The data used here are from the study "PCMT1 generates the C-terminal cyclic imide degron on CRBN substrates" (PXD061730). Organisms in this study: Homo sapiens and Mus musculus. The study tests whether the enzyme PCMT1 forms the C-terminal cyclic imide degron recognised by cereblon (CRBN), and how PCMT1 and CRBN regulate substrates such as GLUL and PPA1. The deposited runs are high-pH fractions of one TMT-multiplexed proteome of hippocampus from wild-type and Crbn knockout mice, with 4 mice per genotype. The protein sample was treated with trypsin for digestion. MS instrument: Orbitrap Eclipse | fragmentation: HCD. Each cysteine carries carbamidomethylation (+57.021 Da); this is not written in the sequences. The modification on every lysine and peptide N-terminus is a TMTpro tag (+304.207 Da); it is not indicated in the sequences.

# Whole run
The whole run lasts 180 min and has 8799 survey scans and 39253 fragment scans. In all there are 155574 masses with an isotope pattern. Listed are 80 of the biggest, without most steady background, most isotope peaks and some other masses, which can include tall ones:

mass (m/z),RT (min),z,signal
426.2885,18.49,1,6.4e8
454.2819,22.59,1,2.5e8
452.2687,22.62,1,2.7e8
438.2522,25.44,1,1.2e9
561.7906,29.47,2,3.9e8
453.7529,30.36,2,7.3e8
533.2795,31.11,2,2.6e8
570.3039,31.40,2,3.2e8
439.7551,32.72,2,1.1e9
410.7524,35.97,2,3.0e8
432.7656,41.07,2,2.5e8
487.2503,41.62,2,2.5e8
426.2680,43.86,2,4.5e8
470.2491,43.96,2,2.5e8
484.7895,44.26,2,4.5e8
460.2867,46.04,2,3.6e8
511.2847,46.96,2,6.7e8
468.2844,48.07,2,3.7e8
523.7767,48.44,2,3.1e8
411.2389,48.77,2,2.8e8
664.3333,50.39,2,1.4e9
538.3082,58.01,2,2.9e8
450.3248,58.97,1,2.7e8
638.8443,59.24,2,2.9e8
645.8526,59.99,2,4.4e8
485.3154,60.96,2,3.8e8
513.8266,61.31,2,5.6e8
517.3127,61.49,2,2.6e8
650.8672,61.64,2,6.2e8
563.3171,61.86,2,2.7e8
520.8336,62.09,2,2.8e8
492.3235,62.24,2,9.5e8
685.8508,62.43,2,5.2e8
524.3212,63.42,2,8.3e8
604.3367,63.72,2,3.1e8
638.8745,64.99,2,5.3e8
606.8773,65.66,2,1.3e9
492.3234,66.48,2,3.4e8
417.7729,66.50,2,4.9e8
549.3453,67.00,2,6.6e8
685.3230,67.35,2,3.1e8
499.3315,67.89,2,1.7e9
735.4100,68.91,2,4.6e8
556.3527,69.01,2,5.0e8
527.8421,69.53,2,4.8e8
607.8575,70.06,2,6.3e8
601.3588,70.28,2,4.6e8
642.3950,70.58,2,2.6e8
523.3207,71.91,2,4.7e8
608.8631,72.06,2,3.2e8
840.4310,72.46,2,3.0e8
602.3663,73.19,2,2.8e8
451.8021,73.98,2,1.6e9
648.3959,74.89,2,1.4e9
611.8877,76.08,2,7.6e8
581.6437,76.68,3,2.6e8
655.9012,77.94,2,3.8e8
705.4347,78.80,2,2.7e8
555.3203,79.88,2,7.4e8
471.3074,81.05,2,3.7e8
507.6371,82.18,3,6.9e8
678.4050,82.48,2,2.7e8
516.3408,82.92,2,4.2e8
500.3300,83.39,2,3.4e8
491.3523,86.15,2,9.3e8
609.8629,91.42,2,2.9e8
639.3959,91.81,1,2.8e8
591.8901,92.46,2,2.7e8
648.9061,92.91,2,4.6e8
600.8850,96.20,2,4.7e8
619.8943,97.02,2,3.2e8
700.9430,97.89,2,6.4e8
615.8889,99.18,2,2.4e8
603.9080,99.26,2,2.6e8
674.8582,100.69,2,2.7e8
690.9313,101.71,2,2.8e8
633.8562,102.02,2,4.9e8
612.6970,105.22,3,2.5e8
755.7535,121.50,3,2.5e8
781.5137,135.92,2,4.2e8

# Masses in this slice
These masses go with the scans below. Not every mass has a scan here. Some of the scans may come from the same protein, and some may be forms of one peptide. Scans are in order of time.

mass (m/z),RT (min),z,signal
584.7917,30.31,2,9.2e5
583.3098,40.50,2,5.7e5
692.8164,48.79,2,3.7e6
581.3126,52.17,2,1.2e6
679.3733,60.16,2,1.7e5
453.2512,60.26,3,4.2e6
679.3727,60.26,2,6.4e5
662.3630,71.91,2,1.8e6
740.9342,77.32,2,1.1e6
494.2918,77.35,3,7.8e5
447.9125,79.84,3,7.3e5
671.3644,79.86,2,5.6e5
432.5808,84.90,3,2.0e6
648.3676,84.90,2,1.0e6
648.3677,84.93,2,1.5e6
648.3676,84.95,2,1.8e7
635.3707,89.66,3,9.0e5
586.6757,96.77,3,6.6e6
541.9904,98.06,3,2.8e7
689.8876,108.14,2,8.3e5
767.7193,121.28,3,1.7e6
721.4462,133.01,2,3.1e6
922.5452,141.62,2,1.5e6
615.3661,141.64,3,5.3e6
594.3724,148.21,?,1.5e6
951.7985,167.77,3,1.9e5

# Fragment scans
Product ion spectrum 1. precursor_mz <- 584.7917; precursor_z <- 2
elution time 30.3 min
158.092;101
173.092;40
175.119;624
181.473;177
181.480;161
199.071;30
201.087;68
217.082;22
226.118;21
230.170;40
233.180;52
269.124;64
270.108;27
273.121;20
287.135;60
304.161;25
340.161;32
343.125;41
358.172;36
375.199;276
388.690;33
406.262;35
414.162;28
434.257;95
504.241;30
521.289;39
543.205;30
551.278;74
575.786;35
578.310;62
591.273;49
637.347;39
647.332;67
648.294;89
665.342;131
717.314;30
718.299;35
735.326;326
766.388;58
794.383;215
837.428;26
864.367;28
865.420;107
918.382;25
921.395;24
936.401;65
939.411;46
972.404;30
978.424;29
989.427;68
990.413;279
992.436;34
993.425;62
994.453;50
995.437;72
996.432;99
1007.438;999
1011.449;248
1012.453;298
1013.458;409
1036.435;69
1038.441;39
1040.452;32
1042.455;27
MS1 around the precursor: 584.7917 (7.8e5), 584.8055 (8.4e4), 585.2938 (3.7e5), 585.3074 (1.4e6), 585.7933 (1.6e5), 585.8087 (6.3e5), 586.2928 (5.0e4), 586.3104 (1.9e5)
Top candidate: ESGSEAER
Probability correct: 99%
What each peak is:
175.119: y(1)
304.161: y(2)
375.199: y(3)
504.241: y(4)
591.273: y(5)
648.294: y(6)
735.326: y(7)
434.257: b(1)
521.289: b(2)
578.310: b(3)
665.342: b(4)
794.383: b(5)
865.420: b(6)
158.092: y(1)-NH3
287.135: y(2)-NH3
358.172: y(3)-NH3
717.314: y(7)-H2O
718.299: y(7)-NH3
647.332: b(4)-H2O
406.262: a(1)
637.347: a(4)
766.388: a(5)
837.428: a(6)
575.786: precursor-H2O²⁺

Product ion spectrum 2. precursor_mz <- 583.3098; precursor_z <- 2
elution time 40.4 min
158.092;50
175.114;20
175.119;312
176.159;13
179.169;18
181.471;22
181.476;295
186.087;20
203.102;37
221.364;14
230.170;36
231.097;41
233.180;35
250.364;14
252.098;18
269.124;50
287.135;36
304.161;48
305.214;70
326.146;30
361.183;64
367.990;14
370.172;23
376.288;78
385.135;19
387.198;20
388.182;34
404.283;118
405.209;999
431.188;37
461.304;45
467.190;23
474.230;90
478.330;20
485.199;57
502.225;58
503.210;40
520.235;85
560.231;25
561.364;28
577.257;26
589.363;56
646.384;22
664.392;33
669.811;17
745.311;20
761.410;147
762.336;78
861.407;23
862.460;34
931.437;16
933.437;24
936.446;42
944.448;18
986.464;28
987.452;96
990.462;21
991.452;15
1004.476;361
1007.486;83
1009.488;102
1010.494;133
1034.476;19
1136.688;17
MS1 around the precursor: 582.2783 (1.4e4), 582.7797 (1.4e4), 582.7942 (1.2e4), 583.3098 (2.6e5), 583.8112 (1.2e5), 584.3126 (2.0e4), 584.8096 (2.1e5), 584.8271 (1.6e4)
Top candidate: VGQGN(+0.98)TER
Probability correct: 99%
What each peak is:
175.119: y(1)
304.161: y(2)
405.209: y(3)
520.235: y(4)
577.257: y(5)
762.336: y(7)
404.283: b(1)
461.304: b(2)
589.363: b(3)
646.384: b(4)
761.410: b(5)
862.460: b(6)
158.092: y(1)-NH3
287.135: y(2)-NH3
387.198: y(3)-H2O
388.182: y(3)-NH3
502.225: y(4)-H2O
503.210: y(4)-NH3
560.231: y(5)-NH3
745.311: y(7)-NH3
376.288: a(1)
561.364: a(3)
186.087: internal GQ
203.102: internal TE-CO
231.097: internal TE
305.214: tag ion

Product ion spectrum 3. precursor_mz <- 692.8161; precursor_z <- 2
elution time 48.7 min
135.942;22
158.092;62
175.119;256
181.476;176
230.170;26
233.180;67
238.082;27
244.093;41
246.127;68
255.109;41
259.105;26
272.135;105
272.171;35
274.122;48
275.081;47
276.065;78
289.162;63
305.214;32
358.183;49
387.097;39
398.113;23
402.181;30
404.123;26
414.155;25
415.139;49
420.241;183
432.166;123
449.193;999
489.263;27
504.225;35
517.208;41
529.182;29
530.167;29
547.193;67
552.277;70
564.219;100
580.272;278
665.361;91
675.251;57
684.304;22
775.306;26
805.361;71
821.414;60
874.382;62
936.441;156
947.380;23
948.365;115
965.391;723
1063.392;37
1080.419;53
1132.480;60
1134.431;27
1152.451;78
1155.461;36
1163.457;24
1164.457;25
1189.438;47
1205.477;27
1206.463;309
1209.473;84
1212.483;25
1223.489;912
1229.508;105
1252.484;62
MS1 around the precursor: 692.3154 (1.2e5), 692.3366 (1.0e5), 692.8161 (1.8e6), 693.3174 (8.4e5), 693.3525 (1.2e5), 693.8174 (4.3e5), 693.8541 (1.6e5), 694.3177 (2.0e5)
Top candidate: DCIQDCNR
Probability correct: 99%
What each peak is:
175.119: y(1)
289.162: y(2)
449.193: y(3)
564.219: y(4)
805.361: y(6)
965.391: y(7)
420.241: b(1)
580.272: b(2)
821.414: b(4)
936.441: b(5)
158.092: y(1)-NH3
272.135: y(2)-NH3
432.166: y(3)-NH3
547.193: y(4)-NH3
675.251: y(5)-NH3
947.380: y(7)-H2O
948.365: y(7)-NH3
552.277: a(2)
665.361: a(3)
684.304: precursor-NH3²⁺
244.093: internal QD
246.127: internal CI-CO
274.122: internal CI
275.081: internal CN
276.065: internal DC
402.181: internal CIQ
404.123: internal QDC
517.208: internal CIQD
305.214: tag ion

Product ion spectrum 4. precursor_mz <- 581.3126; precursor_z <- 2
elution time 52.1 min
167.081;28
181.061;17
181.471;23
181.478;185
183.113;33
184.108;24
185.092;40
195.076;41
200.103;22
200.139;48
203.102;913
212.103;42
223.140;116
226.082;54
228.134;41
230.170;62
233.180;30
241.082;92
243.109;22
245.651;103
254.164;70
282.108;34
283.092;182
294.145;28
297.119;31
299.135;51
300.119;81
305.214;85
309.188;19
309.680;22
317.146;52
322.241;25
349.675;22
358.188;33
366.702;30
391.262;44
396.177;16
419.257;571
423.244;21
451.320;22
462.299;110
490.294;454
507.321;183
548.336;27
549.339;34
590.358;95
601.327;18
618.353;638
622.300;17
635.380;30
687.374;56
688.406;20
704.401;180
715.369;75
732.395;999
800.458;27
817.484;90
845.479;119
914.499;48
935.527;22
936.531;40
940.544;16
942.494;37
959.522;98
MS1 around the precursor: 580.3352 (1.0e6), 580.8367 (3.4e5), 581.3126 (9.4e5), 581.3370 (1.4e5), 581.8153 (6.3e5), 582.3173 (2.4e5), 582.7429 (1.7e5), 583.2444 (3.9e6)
Top candidate: NAQNINPS
Probability correct: 99%
What each peak is:
203.102: y(2)
317.146: y(3)
419.257: b(1)
490.294: b(2)
618.353: b(3)
732.395: b(4)
845.479: b(5)
959.522: b(6)
185.092: y(2)-H2O
299.135: y(3)-H2O
300.119: y(3)-NH3
601.327: b(3)-NH3
715.369: b(4)-NH3
942.494: b(6)-NH3
391.262: a(1)
462.299: a(2)
590.358: a(3)
704.401: a(4)
817.484: a(5)
184.108: internal NP-CO
200.103: internal AQ
200.139: internal NI-CO
212.103: internal NP
228.134: internal NI
243.109: internal QN
305.214: tag ion

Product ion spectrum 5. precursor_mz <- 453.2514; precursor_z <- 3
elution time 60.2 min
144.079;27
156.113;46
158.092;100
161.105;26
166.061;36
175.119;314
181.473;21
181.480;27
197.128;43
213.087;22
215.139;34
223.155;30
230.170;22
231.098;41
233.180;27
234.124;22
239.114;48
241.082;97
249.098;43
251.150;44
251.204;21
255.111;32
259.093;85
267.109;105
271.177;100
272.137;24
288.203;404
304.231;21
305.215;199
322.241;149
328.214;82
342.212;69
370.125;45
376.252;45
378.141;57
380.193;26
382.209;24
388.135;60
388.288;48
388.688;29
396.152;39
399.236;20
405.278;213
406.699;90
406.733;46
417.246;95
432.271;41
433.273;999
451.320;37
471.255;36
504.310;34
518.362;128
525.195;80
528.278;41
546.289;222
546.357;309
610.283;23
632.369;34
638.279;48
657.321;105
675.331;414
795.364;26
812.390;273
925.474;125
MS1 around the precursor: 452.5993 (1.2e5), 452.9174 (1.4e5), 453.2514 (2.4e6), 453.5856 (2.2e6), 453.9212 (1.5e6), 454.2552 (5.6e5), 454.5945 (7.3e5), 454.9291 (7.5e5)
Top candidate: QIHEEEIR
Probability correct: 99%
What each peak is:
175.119: y(1)
288.203: y(2)
417.246: y(3)
546.289: y(4)
675.331: y(5)
812.390: y(6)
406.699: y(6)²⁺
925.474: y(7)
433.273: b(1)
546.357: b(2)
342.212: b(3)²⁺
406.733: b(4)²⁺
471.255: b(5)²⁺
158.092: y(1)-NH3
271.177: y(2)-NH3
399.236: y(3)-H2O
528.278: y(4)-H2O
657.321: y(5)-H2O
795.364: y(6)-NH3
405.278: a(1)
518.362: a(2)
223.155: internal IH-CO
231.098: internal EE-CO
239.114: internal HE-CO
241.082: internal EE-H2O
249.098: internal HE-H2O
251.150: internal IH
259.093: internal EE
267.109: internal HE
370.125: internal EEE-H2O
378.141: internal HEE-H2O
380.193: internal IHE
388.135: internal EEE
396.152: internal HEE
525.195: internal HEEE
305.215: tag ion

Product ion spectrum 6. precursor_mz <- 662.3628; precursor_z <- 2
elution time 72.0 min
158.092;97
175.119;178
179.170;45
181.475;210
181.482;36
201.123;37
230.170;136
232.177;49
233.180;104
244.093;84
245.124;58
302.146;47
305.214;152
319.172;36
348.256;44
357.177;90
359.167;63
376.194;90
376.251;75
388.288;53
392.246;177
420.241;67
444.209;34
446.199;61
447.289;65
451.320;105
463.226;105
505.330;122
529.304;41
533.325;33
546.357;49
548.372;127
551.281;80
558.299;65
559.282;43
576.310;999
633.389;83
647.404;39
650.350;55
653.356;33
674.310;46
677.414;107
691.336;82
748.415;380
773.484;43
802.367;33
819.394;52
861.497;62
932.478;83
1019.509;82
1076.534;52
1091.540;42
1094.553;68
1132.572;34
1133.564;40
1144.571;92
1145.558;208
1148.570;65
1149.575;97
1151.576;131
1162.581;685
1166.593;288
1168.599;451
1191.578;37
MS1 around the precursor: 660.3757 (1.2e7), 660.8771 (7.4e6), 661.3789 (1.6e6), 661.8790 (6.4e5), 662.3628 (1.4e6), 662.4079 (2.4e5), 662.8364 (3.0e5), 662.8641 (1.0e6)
Top candidate: SIQDLSGGSR
Probability correct: 99%
What each peak is:
175.119: y(1)
319.172: y(3)
376.194: y(4)
463.226: y(5)
576.310: y(6)
691.336: y(7)
819.394: y(8)
932.478: y(9)
392.246: b(1)
505.330: b(2)
633.389: b(3)
748.415: b(4)
861.497: b(5)
158.092: y(1)-NH3
245.124: y(2)-NH3
302.146: y(3)-NH3
359.167: y(4)-NH3
446.199: y(5)-NH3
558.299: y(6)-H2O
559.282: y(6)-NH3
674.310: y(7)-NH3
802.367: y(8)-NH3
1132.572: b(9)-NH3
653.356: precursor-H2O²⁺
201.123: internal LS
244.093: internal QD
357.177: internal IQD
444.209: internal QDLS
305.214: tag ion

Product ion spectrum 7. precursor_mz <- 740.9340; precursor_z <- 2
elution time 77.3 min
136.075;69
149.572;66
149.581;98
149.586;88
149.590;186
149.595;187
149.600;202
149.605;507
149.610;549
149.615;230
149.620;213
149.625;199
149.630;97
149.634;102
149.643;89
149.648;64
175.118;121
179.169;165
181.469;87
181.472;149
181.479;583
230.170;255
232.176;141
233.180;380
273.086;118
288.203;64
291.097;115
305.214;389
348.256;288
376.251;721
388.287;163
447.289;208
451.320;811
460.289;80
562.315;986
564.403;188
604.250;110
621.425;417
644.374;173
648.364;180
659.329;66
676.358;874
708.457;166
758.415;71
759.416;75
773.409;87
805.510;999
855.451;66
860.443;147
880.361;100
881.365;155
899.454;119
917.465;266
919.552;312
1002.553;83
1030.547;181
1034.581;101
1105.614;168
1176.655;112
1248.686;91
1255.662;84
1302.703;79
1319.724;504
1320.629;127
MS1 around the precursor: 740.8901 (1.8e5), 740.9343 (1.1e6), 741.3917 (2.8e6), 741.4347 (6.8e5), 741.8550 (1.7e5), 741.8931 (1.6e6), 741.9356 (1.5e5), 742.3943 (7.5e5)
Top candidate: AADNPSGLK
Probability correct: 99%
What each peak is:
451.320: y(1)
564.403: y(2)
621.425: y(3)
708.457: y(4)
805.510: y(5)
919.552: y(6)
1034.581: y(7)
1105.614: y(8)
376.251: b(1)
447.289: b(2)
562.315: b(3)
676.358: b(4)
773.409: b(5)
860.443: b(6)
917.465: b(7)
1030.547: b(8)
659.329: b(4)-NH3
899.454: b(7)-H2O
348.256: a(1)
648.364: a(4)
1002.553: a(8)
305.214: tag ion

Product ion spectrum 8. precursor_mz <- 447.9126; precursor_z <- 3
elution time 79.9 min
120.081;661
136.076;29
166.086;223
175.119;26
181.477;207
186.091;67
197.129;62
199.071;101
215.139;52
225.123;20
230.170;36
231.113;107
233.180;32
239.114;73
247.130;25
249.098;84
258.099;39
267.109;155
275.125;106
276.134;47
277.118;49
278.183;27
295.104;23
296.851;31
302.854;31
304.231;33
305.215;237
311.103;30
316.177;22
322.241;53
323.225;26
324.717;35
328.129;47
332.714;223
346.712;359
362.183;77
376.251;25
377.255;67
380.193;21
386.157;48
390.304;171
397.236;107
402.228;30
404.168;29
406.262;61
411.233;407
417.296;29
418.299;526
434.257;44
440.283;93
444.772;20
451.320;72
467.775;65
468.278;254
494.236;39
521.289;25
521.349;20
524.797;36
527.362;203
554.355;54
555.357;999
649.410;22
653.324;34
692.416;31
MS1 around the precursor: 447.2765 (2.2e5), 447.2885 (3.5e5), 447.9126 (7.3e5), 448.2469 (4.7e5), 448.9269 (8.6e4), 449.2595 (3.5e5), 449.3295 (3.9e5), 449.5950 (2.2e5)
Top candidate: IHHELNQF
Probability correct: 99%
What each peak is:
166.086: y(1)
418.299: b(1)
555.357: b(2)
278.183: b(2)²⁺
692.416: b(3)
346.712: b(3)²⁺
411.233: b(4)²⁺
467.775: b(5)²⁺
524.797: b(6)²⁺
276.134: y(2)-H2O
277.118: y(2)-NH3
402.228: b(4)-H2O²⁺
390.304: a(1)
527.362: a(2)
239.114: internal HE-CO
247.130: internal HH-CO
249.098: internal HE-H2O
267.109: internal HE
275.125: internal HH
362.183: internal HEL-H2O
380.193: internal HEL
386.157: internal HHE-H2O
404.168: internal HHE
494.236: internal HELN
120.081: imm(F)
305.215: tag ion

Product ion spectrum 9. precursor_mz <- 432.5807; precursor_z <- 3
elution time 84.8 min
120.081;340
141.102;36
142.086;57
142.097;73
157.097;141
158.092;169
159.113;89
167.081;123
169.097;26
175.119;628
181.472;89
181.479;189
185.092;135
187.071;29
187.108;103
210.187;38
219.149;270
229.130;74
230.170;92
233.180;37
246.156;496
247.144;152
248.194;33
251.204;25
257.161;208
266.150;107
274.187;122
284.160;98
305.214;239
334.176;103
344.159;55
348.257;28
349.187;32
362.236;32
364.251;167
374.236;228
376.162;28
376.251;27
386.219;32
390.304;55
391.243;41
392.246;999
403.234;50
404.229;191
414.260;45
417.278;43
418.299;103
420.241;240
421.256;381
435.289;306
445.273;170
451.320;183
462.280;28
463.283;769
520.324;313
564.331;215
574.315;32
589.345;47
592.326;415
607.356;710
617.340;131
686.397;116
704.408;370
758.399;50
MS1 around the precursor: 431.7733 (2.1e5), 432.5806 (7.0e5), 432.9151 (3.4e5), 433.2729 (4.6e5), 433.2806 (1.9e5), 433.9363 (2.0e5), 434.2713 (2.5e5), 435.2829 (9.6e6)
Top candidate: SAEPSVFVR
Probability correct: 99%
What each peak is:
175.119: y(1)
274.187: y(2)
421.256: y(3)
520.324: y(4)
607.356: y(5)
704.408: y(6)
392.246: b(1)
463.283: b(2)
592.326: b(3)
158.092: y(1)-NH3
257.161: y(2)-NH3
404.229: y(3)-NH3
589.345: y(5)-H2O
686.397: y(6)-H2O
445.273: b(2)-H2O
574.315: b(3)-H2O
758.399: b(5)-H2O
364.251: a(1)
435.289: a(2)
564.331: a(3)
157.097: internal PS-CO
159.113: internal SV-CO
167.081: internal PS-H2O
169.097: internal SV-H2O
185.092: internal PS
187.108: internal SV
219.149: internal VF-CO
247.144: internal VF
266.150: internal PSV-H2O
284.160: internal PSV
334.176: internal SVF
120.081: imm(F)
305.214: tag ion

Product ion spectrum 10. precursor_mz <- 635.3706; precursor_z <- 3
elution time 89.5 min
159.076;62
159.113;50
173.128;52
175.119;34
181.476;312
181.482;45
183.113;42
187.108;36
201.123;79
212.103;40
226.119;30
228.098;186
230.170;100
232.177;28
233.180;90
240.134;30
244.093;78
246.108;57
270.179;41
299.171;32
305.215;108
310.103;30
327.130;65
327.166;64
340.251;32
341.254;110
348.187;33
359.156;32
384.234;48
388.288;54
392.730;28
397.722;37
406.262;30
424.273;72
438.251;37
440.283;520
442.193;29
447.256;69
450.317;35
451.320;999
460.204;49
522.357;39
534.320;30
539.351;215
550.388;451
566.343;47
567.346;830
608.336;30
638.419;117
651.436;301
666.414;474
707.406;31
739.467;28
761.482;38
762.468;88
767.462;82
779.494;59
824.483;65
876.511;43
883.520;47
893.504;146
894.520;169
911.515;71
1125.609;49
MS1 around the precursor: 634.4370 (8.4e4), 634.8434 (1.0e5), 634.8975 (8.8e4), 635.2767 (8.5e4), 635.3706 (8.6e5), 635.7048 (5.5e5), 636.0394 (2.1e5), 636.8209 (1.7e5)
Top candidate: YVVTGSVDQTVK
Probability correct: 99%
What each peak is:
451.320: y(1)
550.388: y(2)
651.436: y(3)
779.494: y(4)
894.520: y(5)
567.346: b(2)
666.414: b(3)
767.462: b(4)
824.483: b(5)
911.515: b(6)
1125.609: b(8)
761.482: y(4)-H2O
762.468: y(4)-NH3
876.511: y(5)-H2O
893.504: b(6)-H2O
440.283: a(1)
539.351: a(2)
638.419: a(3)
739.467: a(4)
883.520: a(6)
159.076: internal TG
159.113: internal SV-CO
173.128: internal VT-CO
183.113: internal VT-H2O
187.108: internal SV
201.123: internal VT
228.098: internal TGS-H2O
244.093: internal DQ
246.108: internal TGS
359.156: internal GSVD
305.215: tag ion

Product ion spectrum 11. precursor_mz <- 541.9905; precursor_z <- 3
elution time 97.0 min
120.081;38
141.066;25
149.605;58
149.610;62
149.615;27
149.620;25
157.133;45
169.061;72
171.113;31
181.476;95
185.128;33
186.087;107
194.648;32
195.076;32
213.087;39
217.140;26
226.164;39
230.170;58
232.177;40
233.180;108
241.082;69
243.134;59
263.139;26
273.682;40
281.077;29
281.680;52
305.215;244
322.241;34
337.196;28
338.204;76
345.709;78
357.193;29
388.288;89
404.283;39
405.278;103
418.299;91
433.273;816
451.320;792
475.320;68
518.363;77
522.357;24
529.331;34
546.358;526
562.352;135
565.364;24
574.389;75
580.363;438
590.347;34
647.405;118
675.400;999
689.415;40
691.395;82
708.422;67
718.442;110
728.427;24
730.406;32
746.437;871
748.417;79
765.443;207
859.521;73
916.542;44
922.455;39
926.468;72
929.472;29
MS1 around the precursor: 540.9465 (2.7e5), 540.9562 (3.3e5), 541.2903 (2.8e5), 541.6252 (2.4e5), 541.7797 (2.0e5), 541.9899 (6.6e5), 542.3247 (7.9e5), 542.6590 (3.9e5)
Top candidate: QLEALGQEK
Probability correct: 99%
What each peak is:
451.320: y(1)
226.164: y(1)²⁺
580.363: y(2)
708.422: y(3)
765.443: y(4)
433.273: b(1)
546.358: b(2)
675.400: b(3)
746.437: b(4)
859.521: b(5)
916.542: b(6)
562.352: y(2)-H2O
281.680: y(2)-H2O²⁺
691.395: y(3)-NH3
345.709: y(3)-H2O²⁺
748.417: y(4)-NH3
529.331: b(2)-NH3
728.427: b(4)-H2O
405.278: a(1)
518.363: a(2)
647.405: a(3)
718.442: a(4)
157.133: internal AL-CO
171.113: internal LG
185.128: internal AL
186.087: internal GQ
243.134: internal LE
305.215: tag ion

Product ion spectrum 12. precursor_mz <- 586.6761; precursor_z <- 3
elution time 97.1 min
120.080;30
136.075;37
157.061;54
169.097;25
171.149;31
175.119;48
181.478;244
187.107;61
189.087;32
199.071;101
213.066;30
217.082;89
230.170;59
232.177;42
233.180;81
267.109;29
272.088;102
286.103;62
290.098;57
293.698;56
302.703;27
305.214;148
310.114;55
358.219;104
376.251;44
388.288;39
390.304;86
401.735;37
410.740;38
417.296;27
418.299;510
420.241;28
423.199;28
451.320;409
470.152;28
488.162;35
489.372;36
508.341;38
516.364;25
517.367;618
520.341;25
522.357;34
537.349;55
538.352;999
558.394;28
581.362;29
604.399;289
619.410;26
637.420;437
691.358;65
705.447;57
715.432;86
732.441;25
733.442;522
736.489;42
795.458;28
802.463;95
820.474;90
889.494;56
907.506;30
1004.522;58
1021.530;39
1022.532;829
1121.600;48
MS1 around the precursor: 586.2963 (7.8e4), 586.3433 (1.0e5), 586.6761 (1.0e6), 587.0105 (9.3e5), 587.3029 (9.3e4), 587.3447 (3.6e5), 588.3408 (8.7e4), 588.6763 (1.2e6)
Top candidate: LVSESSDVVSK
Probability correct: 99%
What each peak is:
451.320: y(1)
538.352: y(2)
637.420: y(3)
736.489: y(4)
418.299: b(1)
517.367: b(2)
604.399: b(3)
733.442: b(4)
820.474: b(5)
907.506: b(6)
1022.532: b(7)
1121.600: b(8)
520.341: y(2)-H2O
619.410: y(3)-H2O
715.432: b(4)-H2O
802.463: b(5)-H2O
889.494: b(6)-H2O
1004.522: b(7)-H2O
390.304: a(1)
489.372: a(2)
705.447: a(4)
169.097: internal VS-H2O
187.107: internal VS
189.087: internal SE-CO
199.071: internal SE-H2O
217.082: internal SE
272.088: internal SSD-H2O
290.098: internal SSD
305.214: tag ion

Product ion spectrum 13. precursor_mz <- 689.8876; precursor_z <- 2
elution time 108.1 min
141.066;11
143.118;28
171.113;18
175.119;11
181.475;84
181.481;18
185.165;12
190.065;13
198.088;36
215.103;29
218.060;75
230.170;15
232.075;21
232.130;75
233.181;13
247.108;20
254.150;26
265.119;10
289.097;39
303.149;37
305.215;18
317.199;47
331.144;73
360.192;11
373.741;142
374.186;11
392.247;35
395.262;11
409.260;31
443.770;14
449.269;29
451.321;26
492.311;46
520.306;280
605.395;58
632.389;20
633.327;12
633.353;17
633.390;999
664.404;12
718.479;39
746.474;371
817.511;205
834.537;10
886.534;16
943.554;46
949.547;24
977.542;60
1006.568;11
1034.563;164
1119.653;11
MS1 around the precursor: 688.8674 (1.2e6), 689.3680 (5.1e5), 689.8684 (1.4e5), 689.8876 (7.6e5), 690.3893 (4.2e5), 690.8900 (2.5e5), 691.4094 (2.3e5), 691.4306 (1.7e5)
Top candidate: SGALLACGIVN
Probability correct: 99%
What each peak is:
232.130: y(2)
392.247: b(1)
449.269: b(2)
520.306: b(3)
633.390: b(4)
746.474: b(5)
817.511: b(6)
977.542: b(7)
1034.563: b(8)
215.103: y(2)-NH3
492.311: a(3)
605.395: a(4)
718.479: a(5)
949.547: a(7)
1006.568: a(8)
143.118: internal GI-CO
171.113: internal GI
190.065: internal CG-CO
218.060: internal CG
232.075: internal AC
289.097: internal ACG
331.144: internal CGI
305.215: tag ion

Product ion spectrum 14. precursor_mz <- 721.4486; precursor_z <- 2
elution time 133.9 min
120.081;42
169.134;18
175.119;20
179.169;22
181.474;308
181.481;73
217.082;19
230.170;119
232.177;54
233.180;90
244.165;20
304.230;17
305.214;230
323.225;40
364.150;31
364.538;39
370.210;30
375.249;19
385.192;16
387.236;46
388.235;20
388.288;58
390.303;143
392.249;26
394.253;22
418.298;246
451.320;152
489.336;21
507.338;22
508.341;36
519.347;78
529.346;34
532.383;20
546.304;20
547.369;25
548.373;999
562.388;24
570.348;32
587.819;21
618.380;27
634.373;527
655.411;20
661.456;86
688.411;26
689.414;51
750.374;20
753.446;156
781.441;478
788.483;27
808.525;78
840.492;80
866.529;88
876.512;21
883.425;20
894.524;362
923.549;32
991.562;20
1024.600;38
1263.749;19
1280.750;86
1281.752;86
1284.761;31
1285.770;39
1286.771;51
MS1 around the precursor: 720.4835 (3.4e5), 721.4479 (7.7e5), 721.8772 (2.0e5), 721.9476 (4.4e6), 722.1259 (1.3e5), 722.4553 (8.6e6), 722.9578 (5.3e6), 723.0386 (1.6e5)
Top candidate: LTDFLPK
Probability correct: 99%
What each peak is:
451.320: y(1)
548.373: y(2)
661.456: y(3)
808.525: y(4)
923.549: y(5)
1024.600: y(6)
418.298: b(1)
519.347: b(2)
634.373: b(3)
781.441: b(4)
894.524: b(5)
876.512: b(5)-H2O
390.303: a(1)
753.446: a(4)
866.529: a(5)
217.082: internal TD
364.150: internal TDF
120.081: imm(F)
305.214: tag ion
Likely also present: ALEAVFGK [z=2] - b(2) 489.336, y(2) 508.341, b(3) 618.380, y(3) 655.411, b(4) 689.414, b(5) 788.483

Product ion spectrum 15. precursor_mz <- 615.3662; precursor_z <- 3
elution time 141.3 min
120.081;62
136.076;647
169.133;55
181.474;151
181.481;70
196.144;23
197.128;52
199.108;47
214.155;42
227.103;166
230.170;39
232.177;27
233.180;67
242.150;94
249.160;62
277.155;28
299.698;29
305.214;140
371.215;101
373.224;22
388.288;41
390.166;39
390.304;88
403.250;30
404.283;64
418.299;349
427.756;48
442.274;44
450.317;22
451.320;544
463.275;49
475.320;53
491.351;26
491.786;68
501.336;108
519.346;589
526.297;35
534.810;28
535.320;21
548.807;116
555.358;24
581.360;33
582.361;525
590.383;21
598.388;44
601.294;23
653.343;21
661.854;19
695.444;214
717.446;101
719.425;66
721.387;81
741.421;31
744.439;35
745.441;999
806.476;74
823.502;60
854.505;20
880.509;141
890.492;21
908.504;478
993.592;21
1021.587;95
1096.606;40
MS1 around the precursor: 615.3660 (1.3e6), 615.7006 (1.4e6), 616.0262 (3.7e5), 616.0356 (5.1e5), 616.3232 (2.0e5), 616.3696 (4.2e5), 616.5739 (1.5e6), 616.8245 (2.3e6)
Top candidate: LTPEYLQLMK
Probability correct: 99%
What each peak is:
451.320: y(1)
582.361: y(2)
695.444: y(3)
823.502: y(4)
418.299: b(1)
519.346: b(2)
745.441: b(4)
908.504: b(5)
1021.587: b(6)
806.476: y(4)-NH3
501.336: b(2)-H2O
598.388: b(3)-H2O
890.492: b(5)-H2O
390.304: a(1)
491.351: a(2)
717.446: a(4)
880.509: a(5)
993.592: a(6)
199.108: internal TP
214.155: internal LQ-CO
227.103: internal PE
242.150: internal LQ
249.160: internal YL-CO
277.155: internal YL
390.166: internal PEY
136.076: imm(Y)
305.214: tag ion

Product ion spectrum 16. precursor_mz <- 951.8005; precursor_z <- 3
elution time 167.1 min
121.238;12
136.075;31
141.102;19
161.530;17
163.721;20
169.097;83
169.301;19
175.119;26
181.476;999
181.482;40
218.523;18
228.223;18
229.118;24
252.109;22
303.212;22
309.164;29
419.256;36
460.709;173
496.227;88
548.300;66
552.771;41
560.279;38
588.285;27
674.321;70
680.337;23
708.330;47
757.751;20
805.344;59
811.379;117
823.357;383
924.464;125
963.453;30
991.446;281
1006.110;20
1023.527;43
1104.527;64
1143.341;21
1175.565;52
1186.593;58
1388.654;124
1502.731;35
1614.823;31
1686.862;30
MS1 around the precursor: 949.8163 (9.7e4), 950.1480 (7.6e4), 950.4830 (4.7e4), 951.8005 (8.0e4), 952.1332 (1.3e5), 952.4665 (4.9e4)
Top candidate: NECDPALALLSDYVLHNSNTM(+15.99)R
Probability correct: 90%
What each peak is:
175.119: y(1)
419.256: b(1)
548.300: b(2)
708.330: b(3)
823.357: b(4)
991.446: b(6)
1104.527: b(7)
1175.565: b(8)
560.279: y(5)-CH4SO
674.321: y(6)-CH4SO
811.379: y(7)-CH4SO
924.464: y(8)-CH4SO
1023.527: y(9)-CH4SO
1186.593: y(10)-CH4SO
1388.654: y(12)-CH4SO
1614.823: y(14)-CH4SO
805.344: b(4)-H2O
680.337: a(3)
963.453: a(6)
136.075: imm(Y)

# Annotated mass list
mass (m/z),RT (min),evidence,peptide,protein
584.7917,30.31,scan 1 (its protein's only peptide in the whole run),ESGSEAER,Cnnm3 (rests on one peptide)
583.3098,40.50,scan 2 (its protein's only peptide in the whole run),VGQGN(+0.98)TER,Ptpn11 (rests on one peptide)
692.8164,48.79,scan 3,DCIQDCNR,Spag1
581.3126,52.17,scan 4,NAQNINPS,Gria2
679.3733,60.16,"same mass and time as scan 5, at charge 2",QIHEEEIR,Krt8 (or a close relative)
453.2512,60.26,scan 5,QIHEEEIR,Krt8 (or a close relative)
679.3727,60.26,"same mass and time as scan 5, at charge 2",QIHEEEIR,Krt8 (or a close relative)
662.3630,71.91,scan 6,SIQDLSGGSR,Araf
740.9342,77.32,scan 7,AADNPSGLK,Spag1
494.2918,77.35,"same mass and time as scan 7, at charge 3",AADNPSGLK,Spag1
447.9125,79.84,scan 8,IHHELNQF,Erlin2 (or a close relative)
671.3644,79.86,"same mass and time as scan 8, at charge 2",IHHELNQF,Erlin2 (or a close relative)
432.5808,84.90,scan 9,SAEPSVFVR,Gria2 (or a close relative)
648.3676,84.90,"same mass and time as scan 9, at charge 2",SAEPSVFVR,Gria2 (or a close relative)
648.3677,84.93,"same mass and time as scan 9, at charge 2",SAEPSVFVR,Gria2 (or a close relative)
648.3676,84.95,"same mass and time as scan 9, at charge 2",SAEPSVFVR,Gria2 (or a close relative)
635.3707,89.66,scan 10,YVVTGSVDQTVK,Pafah1b1
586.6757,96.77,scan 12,LVSESSDVVSK,Krt8 (or a close relative)
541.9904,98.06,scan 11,QLEALGQEK,Krt8 (or a close relative)
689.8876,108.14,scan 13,SGALLACGIVN,Psmd2
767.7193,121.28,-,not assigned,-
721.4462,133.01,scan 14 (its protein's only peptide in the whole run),LTDFLPK,Usp25 (rests on one peptide)
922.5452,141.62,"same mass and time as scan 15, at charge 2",LTPEYLQLMK,Erlin2
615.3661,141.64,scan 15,LTPEYLQLMK,Erlin2
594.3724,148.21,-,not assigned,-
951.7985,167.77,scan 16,NECDPALALLSDYVLHNSNTM(+15.99)R,Psmd2

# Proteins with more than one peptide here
- Scans 3 and 7: 2 peptides of Sperm-associated antigen 1 (Spag1, Q80ZX8). These scans cover residues 426-434 and 490-497 of its 901 residues.
- Scans 4 and 9: 2 peptides of Glutamate receptor 2 (Gria2, P23819). These scans cover residues 697-705 and 851-858 of its 883 residues. 1 of the peptides could also come from a close relative.
- Scans 5, 11 and 12: 3 peptides of Keratin, type II cytoskeletal 8 (Krt8, P11679). These scans cover residues 156-164, 232-239 and 480-490 of its 490 residues.
- Scans 8 and 15: 2 peptides of Erlin-2 (Erlin2, Q8BFZ9). These scans cover residues 120-127 and 276-285 of its 340 residues. 1 of the peptides could also come from a close relative.
- Scans 13 and 16: 2 peptides of 26S proteasome non-ATPase regulatory subunit 2 (Psmd2, Q8VDM4). These scans cover residues 442-452 and 457-478 of its 908 residues.